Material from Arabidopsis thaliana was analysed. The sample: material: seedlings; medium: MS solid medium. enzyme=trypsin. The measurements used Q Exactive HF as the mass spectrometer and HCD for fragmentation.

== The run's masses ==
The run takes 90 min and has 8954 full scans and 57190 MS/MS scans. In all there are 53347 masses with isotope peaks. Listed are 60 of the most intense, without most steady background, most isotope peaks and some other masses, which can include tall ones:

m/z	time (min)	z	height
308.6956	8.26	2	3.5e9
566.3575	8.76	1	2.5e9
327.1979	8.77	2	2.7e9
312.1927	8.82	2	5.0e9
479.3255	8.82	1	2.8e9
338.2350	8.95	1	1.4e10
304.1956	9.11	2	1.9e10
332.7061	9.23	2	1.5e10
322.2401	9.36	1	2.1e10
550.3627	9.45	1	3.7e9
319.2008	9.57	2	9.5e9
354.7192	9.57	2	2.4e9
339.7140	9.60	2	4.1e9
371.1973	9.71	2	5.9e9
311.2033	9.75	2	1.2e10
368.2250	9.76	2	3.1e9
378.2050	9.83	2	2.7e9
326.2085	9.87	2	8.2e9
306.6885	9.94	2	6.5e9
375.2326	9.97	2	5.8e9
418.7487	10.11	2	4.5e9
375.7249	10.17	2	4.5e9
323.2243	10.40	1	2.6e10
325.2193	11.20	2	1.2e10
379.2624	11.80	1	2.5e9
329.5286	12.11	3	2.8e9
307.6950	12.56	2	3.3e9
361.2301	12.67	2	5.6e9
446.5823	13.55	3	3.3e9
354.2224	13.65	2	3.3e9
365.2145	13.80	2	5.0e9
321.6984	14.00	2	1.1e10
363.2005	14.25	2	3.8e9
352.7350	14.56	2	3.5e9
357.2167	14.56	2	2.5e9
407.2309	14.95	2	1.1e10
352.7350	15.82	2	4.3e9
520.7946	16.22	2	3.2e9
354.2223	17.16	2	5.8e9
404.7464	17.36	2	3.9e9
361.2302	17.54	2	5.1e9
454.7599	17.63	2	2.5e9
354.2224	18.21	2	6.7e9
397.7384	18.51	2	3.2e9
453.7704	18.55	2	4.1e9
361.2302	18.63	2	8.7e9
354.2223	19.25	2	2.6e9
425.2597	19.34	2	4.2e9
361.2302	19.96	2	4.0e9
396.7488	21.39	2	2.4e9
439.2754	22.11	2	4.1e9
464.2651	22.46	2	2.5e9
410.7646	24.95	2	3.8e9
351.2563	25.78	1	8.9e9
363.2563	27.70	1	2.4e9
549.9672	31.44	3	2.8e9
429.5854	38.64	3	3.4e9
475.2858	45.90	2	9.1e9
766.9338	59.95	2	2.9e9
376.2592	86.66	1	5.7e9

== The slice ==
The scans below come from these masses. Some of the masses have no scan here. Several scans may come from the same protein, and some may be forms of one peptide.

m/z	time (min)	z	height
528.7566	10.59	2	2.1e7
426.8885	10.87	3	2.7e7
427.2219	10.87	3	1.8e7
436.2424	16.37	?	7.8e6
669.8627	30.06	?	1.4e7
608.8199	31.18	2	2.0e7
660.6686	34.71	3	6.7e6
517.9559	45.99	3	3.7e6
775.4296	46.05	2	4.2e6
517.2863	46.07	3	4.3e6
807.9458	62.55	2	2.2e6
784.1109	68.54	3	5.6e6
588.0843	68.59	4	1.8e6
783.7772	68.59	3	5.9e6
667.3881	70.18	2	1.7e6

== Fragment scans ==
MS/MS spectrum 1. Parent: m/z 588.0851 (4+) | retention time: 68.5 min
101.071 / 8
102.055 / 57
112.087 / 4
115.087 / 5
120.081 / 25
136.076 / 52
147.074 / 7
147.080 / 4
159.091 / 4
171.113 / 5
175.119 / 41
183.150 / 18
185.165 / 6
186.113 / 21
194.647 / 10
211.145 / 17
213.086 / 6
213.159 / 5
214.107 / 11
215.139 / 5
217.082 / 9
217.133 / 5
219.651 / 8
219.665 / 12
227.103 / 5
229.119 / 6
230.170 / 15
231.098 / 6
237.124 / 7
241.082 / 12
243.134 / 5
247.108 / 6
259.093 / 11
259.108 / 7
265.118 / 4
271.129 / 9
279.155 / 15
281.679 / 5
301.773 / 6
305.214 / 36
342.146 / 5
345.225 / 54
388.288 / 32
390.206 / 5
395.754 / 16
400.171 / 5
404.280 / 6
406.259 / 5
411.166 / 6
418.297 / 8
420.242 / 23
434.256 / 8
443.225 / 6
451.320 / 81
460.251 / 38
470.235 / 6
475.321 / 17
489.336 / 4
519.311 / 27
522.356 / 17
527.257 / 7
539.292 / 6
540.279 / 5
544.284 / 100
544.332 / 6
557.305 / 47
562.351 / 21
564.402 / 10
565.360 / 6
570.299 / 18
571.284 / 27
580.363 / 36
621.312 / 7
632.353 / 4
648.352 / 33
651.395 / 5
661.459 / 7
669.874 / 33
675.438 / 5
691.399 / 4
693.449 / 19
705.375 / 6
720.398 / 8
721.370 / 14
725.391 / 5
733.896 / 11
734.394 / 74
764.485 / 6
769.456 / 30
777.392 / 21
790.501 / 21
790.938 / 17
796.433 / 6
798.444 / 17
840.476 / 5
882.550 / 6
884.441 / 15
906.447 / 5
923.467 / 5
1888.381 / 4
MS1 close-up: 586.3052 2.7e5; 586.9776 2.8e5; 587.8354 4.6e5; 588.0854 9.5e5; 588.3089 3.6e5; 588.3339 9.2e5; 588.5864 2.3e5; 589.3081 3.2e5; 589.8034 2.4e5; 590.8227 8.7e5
Ion assignments: 102.055 is E immonium, 112.087 is R-NH3 immonium, 175.119 is y1, 279.155 is y5²⁺, 305.214 is cleaved tag, 345.225 is y3, 420.242 is b1, 443.225 is y4-NH3, 460.251 is y4, 519.311 is b2, 540.279 is y5-NH3, 557.305 is y5, 648.352 is b3, 669.874 is b6²⁺, 675.438 is internal-K[TMTpro]EI, 691.399 is internal-EEK[TMTpro], 725.391 is b7-H2O²⁺, 734.394 is b7²⁺, 769.456 is y7, 777.392 is b4, 790.938 is b8²⁺, 840.476 is b9²⁺, 882.550 is y8, 906.447 is b5
Best candidate: [TMTpro]-DVEEEK[TMTpro]EIVLPN[Deamidated]GIR
Confidence: firm, 99%
Protein: Peptidyl-prolyl cis-trans isomerase FKBP17-2, chloroplastic (FKBP17-2, Q9LDY5)

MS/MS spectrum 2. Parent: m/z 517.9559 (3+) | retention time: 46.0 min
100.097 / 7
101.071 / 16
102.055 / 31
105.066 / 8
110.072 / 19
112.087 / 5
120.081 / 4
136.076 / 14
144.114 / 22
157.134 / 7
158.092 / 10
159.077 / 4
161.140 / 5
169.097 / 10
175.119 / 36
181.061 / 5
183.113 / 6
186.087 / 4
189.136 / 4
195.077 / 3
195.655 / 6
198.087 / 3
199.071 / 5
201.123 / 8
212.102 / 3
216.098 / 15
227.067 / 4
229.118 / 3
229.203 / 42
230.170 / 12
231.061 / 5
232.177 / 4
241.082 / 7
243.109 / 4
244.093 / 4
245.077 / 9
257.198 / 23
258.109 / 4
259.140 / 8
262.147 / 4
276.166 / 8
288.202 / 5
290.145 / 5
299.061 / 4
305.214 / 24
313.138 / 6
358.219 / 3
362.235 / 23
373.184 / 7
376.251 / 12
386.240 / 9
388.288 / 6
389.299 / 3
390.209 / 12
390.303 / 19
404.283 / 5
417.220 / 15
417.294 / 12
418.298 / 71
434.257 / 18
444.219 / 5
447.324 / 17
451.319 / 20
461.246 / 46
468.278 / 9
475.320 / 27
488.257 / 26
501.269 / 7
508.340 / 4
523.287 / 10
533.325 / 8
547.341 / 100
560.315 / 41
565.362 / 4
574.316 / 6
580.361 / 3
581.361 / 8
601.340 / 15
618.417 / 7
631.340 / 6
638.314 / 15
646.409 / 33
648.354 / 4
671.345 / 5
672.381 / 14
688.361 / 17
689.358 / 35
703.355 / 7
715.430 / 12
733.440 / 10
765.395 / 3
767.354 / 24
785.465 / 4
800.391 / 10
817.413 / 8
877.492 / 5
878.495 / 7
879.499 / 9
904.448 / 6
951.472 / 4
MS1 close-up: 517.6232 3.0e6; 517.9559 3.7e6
Ion assignments: 101.071 is Q immonium, 102.055 is E immonium, 112.087 is R-NH3 immonium, 158.092 is y1-NH3, 175.119 is y1, 259.140 is y2-NH3, 276.166 is y2, 305.214 is cleaved tag, 373.184 is y3-NH3, 390.209 is y3, 390.303 is a1, 418.298 is b1, 444.219 is y4-NH3, 461.246 is y4, 547.341 is b2, 560.315 is y5, 618.417 is a3, 646.409 is b3, 671.345 is y6-H2O, 689.358 is y6, 715.430 is b4-H2O, 733.440 is b4, 800.391 is y7-NH3, 817.413 is y7, 904.448 is y8
Best candidate: [TMTpro]-IEVSQEVANTR selected as M+2
Confidence: firm, 99%
Protein: Peptidyl-prolyl cis-trans isomerase FKBP17-2, chloroplastic (FKBP17-2, Q9LDY5)

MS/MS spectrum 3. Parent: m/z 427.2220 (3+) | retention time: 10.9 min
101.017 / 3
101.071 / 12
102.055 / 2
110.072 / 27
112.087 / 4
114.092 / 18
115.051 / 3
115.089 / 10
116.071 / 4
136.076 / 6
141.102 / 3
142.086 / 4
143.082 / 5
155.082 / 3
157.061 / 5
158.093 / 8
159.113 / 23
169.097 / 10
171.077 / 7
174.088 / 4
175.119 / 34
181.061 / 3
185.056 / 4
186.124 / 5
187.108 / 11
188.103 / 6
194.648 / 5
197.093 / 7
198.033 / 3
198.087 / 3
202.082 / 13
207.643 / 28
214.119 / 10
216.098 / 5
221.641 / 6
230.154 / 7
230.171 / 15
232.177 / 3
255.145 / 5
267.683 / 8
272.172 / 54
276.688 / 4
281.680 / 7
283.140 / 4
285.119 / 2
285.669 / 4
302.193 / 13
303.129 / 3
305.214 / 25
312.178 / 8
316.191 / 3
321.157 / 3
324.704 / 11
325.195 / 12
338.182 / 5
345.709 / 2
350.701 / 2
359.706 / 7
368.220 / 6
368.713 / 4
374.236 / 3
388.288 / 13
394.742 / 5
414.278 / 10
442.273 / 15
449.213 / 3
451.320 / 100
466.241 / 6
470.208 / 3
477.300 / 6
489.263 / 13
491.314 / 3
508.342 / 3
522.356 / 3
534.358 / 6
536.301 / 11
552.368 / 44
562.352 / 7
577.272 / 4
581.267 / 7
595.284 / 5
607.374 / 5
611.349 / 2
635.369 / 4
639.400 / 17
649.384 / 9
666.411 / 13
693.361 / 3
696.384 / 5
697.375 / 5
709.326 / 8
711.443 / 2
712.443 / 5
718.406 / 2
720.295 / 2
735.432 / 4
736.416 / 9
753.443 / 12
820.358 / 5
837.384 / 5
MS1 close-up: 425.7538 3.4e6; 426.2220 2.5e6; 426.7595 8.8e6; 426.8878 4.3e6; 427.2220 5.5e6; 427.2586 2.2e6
Ion assignments: 101.071 is Q immonium, 102.055 is E immonium, 110.072 is H immonium, 112.087 is R-NH3 immonium, 136.076 is Y immonium, 158.093 is y1-NH3, 175.119 is y1, 221.641 is b1²⁺, 285.669 is b2²⁺, 305.214 is cleaved tag, 321.157 is y2-NH3, 338.182 is y2, 414.278 is a1, 442.273 is b1, 449.213 is y3-NH3, 466.241 is y3, 577.272 is y4-H2O, 595.284 is y4, 709.326 is y5, 820.358 is y6-NH3, 837.384 is y6
Best candidate: [TMTpro]-HQNEQYR selected as M+1
Confidence: firm, 99%
Protein: Peroxisomal membrane protein 11C (PEX11C, Q9LQ73)

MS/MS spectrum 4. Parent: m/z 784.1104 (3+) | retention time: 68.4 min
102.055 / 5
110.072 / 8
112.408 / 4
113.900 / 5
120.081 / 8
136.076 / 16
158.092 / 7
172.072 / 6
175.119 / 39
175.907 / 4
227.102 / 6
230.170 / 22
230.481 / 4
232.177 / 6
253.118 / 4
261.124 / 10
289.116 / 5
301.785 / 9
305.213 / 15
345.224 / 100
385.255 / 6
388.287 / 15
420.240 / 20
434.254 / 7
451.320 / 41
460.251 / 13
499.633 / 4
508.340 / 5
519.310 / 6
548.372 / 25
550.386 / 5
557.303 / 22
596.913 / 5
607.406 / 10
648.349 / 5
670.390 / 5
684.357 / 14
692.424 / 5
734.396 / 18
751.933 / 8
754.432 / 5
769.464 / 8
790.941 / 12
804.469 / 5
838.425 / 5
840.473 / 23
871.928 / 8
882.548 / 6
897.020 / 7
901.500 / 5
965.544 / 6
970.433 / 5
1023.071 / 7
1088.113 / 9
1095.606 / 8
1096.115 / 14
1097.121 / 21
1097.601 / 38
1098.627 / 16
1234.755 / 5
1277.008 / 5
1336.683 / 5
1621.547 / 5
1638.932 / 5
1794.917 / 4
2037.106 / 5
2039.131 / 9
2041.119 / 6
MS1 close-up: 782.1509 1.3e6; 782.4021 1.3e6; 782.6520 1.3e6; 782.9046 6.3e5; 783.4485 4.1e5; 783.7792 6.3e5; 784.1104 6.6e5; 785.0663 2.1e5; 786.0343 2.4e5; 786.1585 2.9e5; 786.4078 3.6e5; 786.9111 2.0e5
Ion assignments: 102.055 is E immonium, 158.092 is y1-NH3, 175.119 is y1, 305.213 is cleaved tag, 345.224 is y3, 420.240 is b1, 460.251 is y4, 519.310 is b2, 557.303 is y5, 648.349 is b3, 670.390 is y6, 734.396 is b7²⁺, 769.464 is y7, 790.941 is b8²⁺, 840.473 is b9²⁺, 882.548 is y8, 897.020 is b10²⁺, 965.544 is y14²⁺, 1088.113 is b14²⁺
Best candidate: [TMTpro]-DVEEEK[TMTpro]EIVLPN[Deamidated]GIR selected as M+1
Confidence: good, 90%
Protein: Peptidyl-prolyl cis-trans isomerase FKBP17-2, chloroplastic (FKBP17-2, Q9LDY5)

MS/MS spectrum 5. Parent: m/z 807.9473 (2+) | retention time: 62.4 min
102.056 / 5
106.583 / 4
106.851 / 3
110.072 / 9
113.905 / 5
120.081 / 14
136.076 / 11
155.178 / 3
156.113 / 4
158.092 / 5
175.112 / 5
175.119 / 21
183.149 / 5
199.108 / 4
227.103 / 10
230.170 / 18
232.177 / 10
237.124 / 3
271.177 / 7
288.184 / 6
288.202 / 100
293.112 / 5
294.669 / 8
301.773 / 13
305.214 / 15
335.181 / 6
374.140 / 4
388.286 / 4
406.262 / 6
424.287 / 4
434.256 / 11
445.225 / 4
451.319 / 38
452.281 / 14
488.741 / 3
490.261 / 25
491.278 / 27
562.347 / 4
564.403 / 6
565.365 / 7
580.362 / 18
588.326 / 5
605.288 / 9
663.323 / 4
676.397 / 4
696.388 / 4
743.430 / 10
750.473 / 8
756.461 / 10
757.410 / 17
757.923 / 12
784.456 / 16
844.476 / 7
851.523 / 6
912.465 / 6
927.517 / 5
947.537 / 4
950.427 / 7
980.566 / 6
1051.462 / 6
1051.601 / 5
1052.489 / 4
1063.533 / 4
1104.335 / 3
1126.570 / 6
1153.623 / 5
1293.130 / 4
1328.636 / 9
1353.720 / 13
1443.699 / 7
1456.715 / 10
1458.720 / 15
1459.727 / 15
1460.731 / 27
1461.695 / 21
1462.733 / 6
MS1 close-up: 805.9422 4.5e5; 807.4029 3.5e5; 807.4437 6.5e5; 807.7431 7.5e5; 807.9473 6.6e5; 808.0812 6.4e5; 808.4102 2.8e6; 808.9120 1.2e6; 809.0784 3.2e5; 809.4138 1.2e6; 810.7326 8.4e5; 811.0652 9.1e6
Ion assignments: nothing assigned
Best candidate: unknown

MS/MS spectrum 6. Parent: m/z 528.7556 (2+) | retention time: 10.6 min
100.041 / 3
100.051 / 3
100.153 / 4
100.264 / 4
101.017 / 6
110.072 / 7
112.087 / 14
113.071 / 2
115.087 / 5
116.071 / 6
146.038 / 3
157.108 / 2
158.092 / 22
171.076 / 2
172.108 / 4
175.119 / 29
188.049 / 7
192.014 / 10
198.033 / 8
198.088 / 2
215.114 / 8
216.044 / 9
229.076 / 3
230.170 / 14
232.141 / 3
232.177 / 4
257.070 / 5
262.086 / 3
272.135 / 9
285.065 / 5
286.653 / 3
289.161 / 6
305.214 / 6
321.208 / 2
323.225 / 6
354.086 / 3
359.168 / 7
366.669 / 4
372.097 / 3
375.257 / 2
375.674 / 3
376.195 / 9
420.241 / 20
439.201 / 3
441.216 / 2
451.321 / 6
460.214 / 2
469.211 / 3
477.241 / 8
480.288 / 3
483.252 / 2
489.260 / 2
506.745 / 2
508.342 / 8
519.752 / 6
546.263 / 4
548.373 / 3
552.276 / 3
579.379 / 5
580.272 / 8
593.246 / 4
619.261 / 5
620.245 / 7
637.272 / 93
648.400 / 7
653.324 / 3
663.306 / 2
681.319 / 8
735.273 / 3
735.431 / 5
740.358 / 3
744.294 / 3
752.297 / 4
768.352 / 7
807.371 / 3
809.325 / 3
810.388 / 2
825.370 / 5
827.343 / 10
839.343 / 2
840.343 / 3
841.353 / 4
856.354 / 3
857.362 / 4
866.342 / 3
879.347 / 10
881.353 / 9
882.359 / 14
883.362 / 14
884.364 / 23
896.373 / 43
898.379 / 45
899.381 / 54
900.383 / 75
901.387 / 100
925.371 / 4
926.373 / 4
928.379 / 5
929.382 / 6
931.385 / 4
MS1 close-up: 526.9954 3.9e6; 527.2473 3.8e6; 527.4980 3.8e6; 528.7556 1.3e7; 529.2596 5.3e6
Ion assignments: 112.087 is R-NH3 immonium, 157.108 is y1-H2O, 158.092 is y1-NH3, 175.119 is y1, 215.114 is y2-NH3, 232.141 is y2, 272.135 is y3-NH3, 289.161 is y3, 305.214 is cleaved tag, 359.168 is y4-NH3, 376.195 is y4, 420.241 is b1, 460.214 is y5-NH3, 477.241 is y5, 519.752 is prec-H2O²⁺, 552.276 is a2, 580.272 is b2, 619.261 is y6-H2O, 620.245 is y6-NH3, 637.272 is y6, 653.324 is a3, 663.306 is b3-H2O, 681.319 is b3, 740.358 is a4, 768.352 is b4, 825.370 is b5
Best candidate: [TMTpro]-DC[Carbamidomethyl]TSGGR
Confidence: firm, 99%
Protein: Cold shock protein 2 (CSP2, Q41188)

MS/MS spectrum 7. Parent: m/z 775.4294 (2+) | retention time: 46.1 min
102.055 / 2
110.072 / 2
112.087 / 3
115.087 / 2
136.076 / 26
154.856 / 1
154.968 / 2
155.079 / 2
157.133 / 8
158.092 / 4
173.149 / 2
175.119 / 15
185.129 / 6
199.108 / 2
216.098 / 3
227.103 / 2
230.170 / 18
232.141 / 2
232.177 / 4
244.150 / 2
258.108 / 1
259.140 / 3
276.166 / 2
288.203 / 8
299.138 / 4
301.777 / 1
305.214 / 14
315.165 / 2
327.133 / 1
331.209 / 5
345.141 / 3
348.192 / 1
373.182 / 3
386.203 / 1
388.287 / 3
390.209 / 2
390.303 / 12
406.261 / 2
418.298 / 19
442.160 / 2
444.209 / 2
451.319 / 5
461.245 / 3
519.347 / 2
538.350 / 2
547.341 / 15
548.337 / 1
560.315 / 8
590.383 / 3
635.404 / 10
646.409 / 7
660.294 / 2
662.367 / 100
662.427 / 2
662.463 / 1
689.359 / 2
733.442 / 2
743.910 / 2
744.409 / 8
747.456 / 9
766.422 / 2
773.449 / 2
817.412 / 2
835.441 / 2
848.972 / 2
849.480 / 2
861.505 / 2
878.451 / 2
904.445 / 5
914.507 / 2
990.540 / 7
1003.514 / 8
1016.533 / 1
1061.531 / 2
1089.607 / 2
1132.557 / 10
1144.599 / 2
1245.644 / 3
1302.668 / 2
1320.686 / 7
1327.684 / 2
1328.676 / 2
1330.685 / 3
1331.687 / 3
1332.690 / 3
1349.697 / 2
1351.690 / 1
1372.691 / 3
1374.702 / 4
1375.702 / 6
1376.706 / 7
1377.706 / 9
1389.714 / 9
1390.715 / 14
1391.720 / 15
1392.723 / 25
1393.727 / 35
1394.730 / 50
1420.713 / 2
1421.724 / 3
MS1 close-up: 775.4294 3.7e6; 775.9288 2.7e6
Ion assignments: 102.055 is E immonium, 112.087 is R-NH3 immonium, 158.092 is y1-NH3, 175.119 is y1, 259.140 is y2-NH3, 276.166 is y2, 305.214 is cleaved tag, 315.165 is internal-VSQ, 345.141 is internal-SQE, 373.182 is y3-NH3, 386.203 is internal-VANT, 390.209 is y3, 390.303 is a1, 418.298 is b1, 444.209 is y8-NH3²⁺, 461.245 is y4, 519.347 is a2, 547.341 is b2, 560.315 is y5, 646.409 is b3, 689.359 is y6, 733.442 is b4, 766.422 is prec-H2O²⁺, 817.412 is y7, 861.505 is b5, 904.445 is y8, 990.540 is b6, 1003.514 is y9, 1089.607 is b7, 1132.557 is y10
Best candidate: [TMTpro]-IEVSQEVANTR
Confidence: firm, 99%
Protein: Peptidyl-prolyl cis-trans isomerase FKBP17-2, chloroplastic (FKBP17-2, Q9LDY5)

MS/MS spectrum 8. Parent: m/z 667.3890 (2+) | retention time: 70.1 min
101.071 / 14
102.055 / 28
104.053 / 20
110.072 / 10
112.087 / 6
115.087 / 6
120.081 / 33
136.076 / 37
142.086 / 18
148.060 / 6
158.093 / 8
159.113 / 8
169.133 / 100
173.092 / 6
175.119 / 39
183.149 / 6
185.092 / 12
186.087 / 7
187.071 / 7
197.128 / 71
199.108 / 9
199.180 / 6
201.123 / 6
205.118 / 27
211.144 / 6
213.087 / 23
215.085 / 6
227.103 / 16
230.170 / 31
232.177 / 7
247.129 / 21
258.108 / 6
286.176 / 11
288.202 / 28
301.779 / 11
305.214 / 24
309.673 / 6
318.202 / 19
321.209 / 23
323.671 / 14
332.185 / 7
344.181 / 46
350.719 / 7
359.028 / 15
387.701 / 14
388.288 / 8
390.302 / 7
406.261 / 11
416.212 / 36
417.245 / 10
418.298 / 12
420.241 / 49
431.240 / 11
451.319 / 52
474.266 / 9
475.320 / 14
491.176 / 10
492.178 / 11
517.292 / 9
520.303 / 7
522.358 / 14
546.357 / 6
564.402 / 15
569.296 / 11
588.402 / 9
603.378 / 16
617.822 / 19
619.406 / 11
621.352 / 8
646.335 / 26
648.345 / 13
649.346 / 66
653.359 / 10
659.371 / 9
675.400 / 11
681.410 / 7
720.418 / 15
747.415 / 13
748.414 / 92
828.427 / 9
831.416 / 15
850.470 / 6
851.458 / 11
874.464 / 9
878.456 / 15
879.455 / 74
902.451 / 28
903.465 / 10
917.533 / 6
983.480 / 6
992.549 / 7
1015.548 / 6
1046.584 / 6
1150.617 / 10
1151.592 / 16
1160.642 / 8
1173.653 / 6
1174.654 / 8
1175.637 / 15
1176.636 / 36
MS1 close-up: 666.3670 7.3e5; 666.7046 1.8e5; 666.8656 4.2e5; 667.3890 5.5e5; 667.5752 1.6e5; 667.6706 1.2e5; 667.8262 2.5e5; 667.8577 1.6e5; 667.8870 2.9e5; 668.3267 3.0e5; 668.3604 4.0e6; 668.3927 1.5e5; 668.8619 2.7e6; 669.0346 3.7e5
Ion assignments: 101.071 is Q immonium, 102.055 is E immonium, 112.087 is R-NH3 immonium, 158.093 is y1-NH3, 175.119 is y1, 288.202 is y2, 305.214 is cleaved tag, 390.302 is a1, 417.245 is y3, 418.298 is b1, 546.357 is b2, 659.371 is y5, 675.400 is b3, 917.533 is b5
Best candidate: [TMTpro]-LQEIEELR
Confidence: fair, 80%
Runners-up: another sequence or form (speculative, 20%)
Protein: Filament-like plant protein 6 (FPP6, Q9C698), if the peptide is right

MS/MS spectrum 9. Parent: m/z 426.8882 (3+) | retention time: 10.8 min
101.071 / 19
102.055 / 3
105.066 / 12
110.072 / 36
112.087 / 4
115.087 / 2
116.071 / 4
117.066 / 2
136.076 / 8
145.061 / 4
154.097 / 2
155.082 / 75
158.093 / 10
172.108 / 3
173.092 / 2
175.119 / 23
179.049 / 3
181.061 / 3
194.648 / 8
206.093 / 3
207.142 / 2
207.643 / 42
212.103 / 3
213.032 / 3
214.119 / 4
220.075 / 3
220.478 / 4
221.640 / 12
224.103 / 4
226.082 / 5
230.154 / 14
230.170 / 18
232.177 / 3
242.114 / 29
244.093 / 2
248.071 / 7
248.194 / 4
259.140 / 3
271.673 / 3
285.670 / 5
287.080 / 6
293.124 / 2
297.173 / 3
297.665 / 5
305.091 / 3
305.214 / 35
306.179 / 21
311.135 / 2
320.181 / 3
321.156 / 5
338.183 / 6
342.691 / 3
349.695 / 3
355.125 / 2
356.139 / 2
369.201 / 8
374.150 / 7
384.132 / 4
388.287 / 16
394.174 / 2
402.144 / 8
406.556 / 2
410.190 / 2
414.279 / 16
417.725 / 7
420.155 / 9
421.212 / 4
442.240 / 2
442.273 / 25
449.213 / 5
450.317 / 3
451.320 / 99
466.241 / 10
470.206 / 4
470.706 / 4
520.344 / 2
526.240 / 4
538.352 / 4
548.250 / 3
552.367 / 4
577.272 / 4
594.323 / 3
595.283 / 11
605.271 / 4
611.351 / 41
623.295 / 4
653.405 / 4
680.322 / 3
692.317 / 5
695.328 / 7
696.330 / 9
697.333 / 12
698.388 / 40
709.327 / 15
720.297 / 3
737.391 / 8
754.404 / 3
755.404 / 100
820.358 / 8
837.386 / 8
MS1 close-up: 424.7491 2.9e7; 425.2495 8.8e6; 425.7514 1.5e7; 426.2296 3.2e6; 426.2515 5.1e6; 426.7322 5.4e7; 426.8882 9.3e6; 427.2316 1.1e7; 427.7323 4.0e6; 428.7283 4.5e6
Ion assignments: 101.071 is Q immonium, 102.055 is E immonium, 110.072 is H immonium, 112.087 is R-NH3 immonium, 136.076 is Y immonium, 158.093 is y1-NH3, 175.119 is y1, 221.640 is b1²⁺, 285.670 is b2²⁺, 305.214 is cleaved tag, 321.156 is y2-NH3, 338.183 is y2, 342.691 is b3²⁺, 410.190 is y6-H2O²⁺, 414.279 is a1, 421.212 is prec-NH3³⁺, 442.273 is b1, 449.213 is y3-NH3, 466.241 is y3, 577.272 is y4-H2O, 595.283 is y4, 709.327 is y5, 820.358 is y6-NH3, 837.386 is y6
Best candidate: [TMTpro]-HQNEQYR
Confidence: firm, 99%
Protein: Peroxisomal membrane protein 11C (PEX11C, Q9LQ73)

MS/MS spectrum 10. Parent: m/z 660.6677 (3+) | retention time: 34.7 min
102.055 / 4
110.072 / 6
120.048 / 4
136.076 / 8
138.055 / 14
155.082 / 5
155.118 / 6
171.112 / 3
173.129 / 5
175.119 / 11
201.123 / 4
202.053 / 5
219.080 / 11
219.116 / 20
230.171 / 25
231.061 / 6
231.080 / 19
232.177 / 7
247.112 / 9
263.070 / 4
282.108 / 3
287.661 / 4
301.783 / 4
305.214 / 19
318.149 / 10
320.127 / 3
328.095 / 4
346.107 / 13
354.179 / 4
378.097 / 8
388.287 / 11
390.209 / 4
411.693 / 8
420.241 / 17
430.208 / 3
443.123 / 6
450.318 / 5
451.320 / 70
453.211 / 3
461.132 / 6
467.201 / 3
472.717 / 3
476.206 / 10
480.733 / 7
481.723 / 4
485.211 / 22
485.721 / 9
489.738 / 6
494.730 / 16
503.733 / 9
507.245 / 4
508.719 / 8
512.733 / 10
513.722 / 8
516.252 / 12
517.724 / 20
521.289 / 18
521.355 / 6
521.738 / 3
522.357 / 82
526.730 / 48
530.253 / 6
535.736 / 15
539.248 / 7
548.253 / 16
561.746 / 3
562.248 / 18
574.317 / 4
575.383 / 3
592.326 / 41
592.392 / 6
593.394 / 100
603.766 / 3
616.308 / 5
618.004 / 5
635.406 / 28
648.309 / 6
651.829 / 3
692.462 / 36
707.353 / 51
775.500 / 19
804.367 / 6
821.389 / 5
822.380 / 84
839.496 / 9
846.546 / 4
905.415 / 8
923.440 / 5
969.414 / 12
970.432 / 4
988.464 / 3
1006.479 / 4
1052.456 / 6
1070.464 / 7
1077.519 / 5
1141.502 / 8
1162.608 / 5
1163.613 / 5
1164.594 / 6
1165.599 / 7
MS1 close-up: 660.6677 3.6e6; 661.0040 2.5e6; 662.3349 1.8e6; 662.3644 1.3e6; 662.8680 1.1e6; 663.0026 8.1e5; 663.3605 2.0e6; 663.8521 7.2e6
Ion assignments: 171.112 is internal-VA, 219.080 is internal-AM[Oxidation], 219.116 is internal-M[Oxidation]V-CO, 231.061 is internal-DD, 247.112 is internal-M[Oxidation]V, 263.070 is internal-DM[Oxidation], 305.214 is cleaved tag, 318.149 is internal-AM[Oxidation]V, 320.127 is internal-M[Oxidation]TA, 378.097 is internal-DDM[Oxidation], 420.241 is b1, 451.320 is y1, 521.289 is b2, 522.357 is y2, 574.317 is b3-H2O, 575.383 is y3-H2O, 592.326 is b3, 593.394 is y3, 692.462 is y4, 707.353 is b4, 775.500 is y5-CH4SO, 804.367 is b5-H2O, 822.380 is b5, 839.496 is y5, 905.415 is b6-CH4SO, 969.414 is b6, 1052.456 is b7-H2O, 1070.464 is b7, 1141.502 is b8
Best candidate: [TMTpro]-DTADDM[Oxidation]TAM[Oxidation]VAAK[TMTpro]
Confidence: firm, 99%
Protein: Arginase 2, chloroplastic/mitochondrial (ARGAH2, Q9ZPF5)

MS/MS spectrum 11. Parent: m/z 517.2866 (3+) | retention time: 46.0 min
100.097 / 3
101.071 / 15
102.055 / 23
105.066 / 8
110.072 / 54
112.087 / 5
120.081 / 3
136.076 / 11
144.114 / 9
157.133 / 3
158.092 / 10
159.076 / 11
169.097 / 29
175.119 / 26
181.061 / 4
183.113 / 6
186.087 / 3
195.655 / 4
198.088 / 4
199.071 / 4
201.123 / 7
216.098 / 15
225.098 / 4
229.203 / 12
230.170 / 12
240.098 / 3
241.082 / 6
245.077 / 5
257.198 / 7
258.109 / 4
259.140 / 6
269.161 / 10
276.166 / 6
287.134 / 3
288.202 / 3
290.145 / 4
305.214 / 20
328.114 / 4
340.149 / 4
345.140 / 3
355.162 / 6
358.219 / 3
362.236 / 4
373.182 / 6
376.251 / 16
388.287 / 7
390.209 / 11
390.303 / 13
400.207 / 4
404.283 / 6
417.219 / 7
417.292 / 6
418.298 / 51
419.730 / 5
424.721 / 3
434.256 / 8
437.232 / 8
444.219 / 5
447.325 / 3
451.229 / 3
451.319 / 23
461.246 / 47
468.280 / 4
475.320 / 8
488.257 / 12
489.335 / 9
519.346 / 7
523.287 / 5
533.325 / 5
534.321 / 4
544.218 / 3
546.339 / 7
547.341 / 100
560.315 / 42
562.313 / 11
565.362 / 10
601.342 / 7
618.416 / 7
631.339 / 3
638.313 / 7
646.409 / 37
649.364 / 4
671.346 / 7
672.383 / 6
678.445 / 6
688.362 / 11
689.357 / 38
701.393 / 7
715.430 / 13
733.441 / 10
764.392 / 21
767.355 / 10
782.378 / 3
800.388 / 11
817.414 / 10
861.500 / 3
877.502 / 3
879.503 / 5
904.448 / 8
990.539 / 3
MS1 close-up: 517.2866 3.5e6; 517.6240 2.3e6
Same neutral mass as scan 7, in a different charge state and at about the same time. Recurring here: scan 7's y1, y2, y3, y4, y5, y6, y7 and y8.
Ion assignments: 101.071 is Q immonium, 102.055 is E immonium, 112.087 is R-NH3 immonium, 158.092 is y1-NH3, 175.119 is y1, 186.087 is internal-AN, 198.088 is internal-SQ-H2O, 216.098 is internal-SQ, 240.098 is internal-QE-H2O, 258.109 is internal-QE, 259.140 is y2-NH3, 276.166 is y2, 287.134 is internal-ANT, 305.214 is cleaved tag, 345.140 is internal-SQE, 373.182 is y3-NH3, 390.209 is y3, 390.303 is a1, 400.207 is y7-H2O²⁺, 418.298 is b1, 444.219 is y4-NH3, 461.246 is y4, 519.346 is a2, 547.341 is b2, 560.315 is y5, 618.416 is a3, 646.409 is b3, 671.346 is y6-H2O, 689.357 is y6, 715.430 is b4-H2O, 733.441 is b4, 800.388 is y7-NH3, 817.414 is y7, 861.500 is b5, 904.448 is y8, 990.539 is b6
Best candidate: [TMTpro]-IEVSQEVANTR
Confidence: firm, 99%
Protein: Peptidyl-prolyl cis-trans isomerase FKBP17-2, chloroplastic (FKBP17-2, Q9LDY5)

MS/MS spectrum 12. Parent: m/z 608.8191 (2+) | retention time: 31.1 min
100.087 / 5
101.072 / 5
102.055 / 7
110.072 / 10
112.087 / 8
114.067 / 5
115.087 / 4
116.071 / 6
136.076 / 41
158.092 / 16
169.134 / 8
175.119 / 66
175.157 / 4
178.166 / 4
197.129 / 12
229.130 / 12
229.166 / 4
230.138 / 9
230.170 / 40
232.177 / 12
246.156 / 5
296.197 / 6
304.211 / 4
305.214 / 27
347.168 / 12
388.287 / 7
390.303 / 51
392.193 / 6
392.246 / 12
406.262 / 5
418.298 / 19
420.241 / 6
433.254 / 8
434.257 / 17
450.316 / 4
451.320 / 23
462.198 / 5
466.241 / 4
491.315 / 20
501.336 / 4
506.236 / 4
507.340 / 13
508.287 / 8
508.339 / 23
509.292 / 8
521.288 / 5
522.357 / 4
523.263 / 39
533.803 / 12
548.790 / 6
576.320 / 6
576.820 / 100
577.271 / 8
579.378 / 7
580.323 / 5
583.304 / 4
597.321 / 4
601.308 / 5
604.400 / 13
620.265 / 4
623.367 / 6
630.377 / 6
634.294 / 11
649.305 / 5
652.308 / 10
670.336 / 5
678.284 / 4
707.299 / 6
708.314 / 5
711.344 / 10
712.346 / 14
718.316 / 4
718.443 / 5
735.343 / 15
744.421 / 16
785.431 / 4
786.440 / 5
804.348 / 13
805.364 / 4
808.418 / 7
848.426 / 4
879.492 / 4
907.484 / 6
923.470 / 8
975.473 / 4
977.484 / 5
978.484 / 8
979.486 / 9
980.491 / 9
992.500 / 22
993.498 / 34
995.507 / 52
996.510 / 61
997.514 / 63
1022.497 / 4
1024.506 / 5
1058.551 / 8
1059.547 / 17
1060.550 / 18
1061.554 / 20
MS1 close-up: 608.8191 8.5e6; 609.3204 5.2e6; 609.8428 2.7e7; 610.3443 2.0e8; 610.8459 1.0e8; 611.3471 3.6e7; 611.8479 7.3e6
Ion assignments: 102.055 is E immonium, 112.087 is R-NH3 immonium, 136.076 is Y immonium, 158.092 is y1-NH3, 175.119 is y1, 229.130 is y2-NH3, 246.156 is y2, 305.214 is cleaved tag, 390.303 is a1, 392.193 is y3-NH3, 418.298 is b1, 466.241 is y4, 501.336 is b2-CH4SO, 506.236 is y5-NH3, 523.263 is y5, 576.820 is prec-CH4SO²⁺, 630.377 is b3-CH4SO, 634.294 is y6-H2O, 652.308 is y6, 735.343 is y7-CH4SO, 744.421 is b5-CH4SO, 808.418 is b5, 907.484 is b6-CH4SO, 1024.506 is b7-H2O
Best candidate: [TMTpro]-IM[Oxidation]EGGYAR
Confidence: firm, 99%
Protein: Arginase 2, chloroplastic/mitochondrial (ARGAH2, Q9ZPF5) (or a close relative)

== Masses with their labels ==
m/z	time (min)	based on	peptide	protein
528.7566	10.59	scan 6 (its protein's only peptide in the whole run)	[TMTpro]-DC[Carbamidomethyl]TSGGR	CSP2 (rests on one peptide)
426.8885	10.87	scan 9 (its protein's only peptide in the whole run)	[TMTpro]-HQNEQYR	PEX11C (rests on one peptide)
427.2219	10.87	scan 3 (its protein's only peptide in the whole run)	[TMTpro]-HQNEQYR selected as M+1	PEX11C (rests on one peptide)
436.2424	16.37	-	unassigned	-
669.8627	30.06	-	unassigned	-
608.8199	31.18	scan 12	[TMTpro]-IM[Oxidation]EGGYAR	ARGAH2 (or a close relative)
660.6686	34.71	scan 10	[TMTpro]-DTADDM[Oxidation]TAM[Oxidation]VAAK[TMTpro]	ARGAH2
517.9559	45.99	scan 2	[TMTpro]-IEVSQEVANTR selected as M+2	FKBP17-2
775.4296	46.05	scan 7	[TMTpro]-IEVSQEVANTR	FKBP17-2
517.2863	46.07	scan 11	[TMTpro]-IEVSQEVANTR	FKBP17-2
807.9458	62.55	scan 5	unassigned	-
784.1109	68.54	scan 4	[TMTpro]-DVEEEK[TMTpro]EIVLPN[Deamidated]GIR selected as M+1	FKBP17-2
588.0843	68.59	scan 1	[TMTpro]-DVEEEK[TMTpro]EIVLPN[Deamidated]GIR	FKBP17-2
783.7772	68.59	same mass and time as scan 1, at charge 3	[TMTpro]-DVEEEK[TMTpro]EIVLPN[Deamidated]GIR	FKBP17-2
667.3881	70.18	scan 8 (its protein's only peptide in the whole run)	[TMTpro]-LQEIEELR (uncertain)	FPP6, if the peptide is right (rests on one peptide)

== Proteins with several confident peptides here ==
- Scans 1, 2, 4, 7 and 11: 2 peptides of Peptidyl-prolyl cis-trans isomerase FKBP17-2, chloroplastic (FKBP17-2, Q9LDY5). These scans cover residues 101-126 of its 247 residues.
- Scans 10 and 12: 2 peptides of Arginase 2, chloroplastic/mitochondrial (ARGAH2, Q9ZPF5). These scans cover residues 210-217 and 321-333 of its 344 residues. 1 of the peptides could also come from a close relative.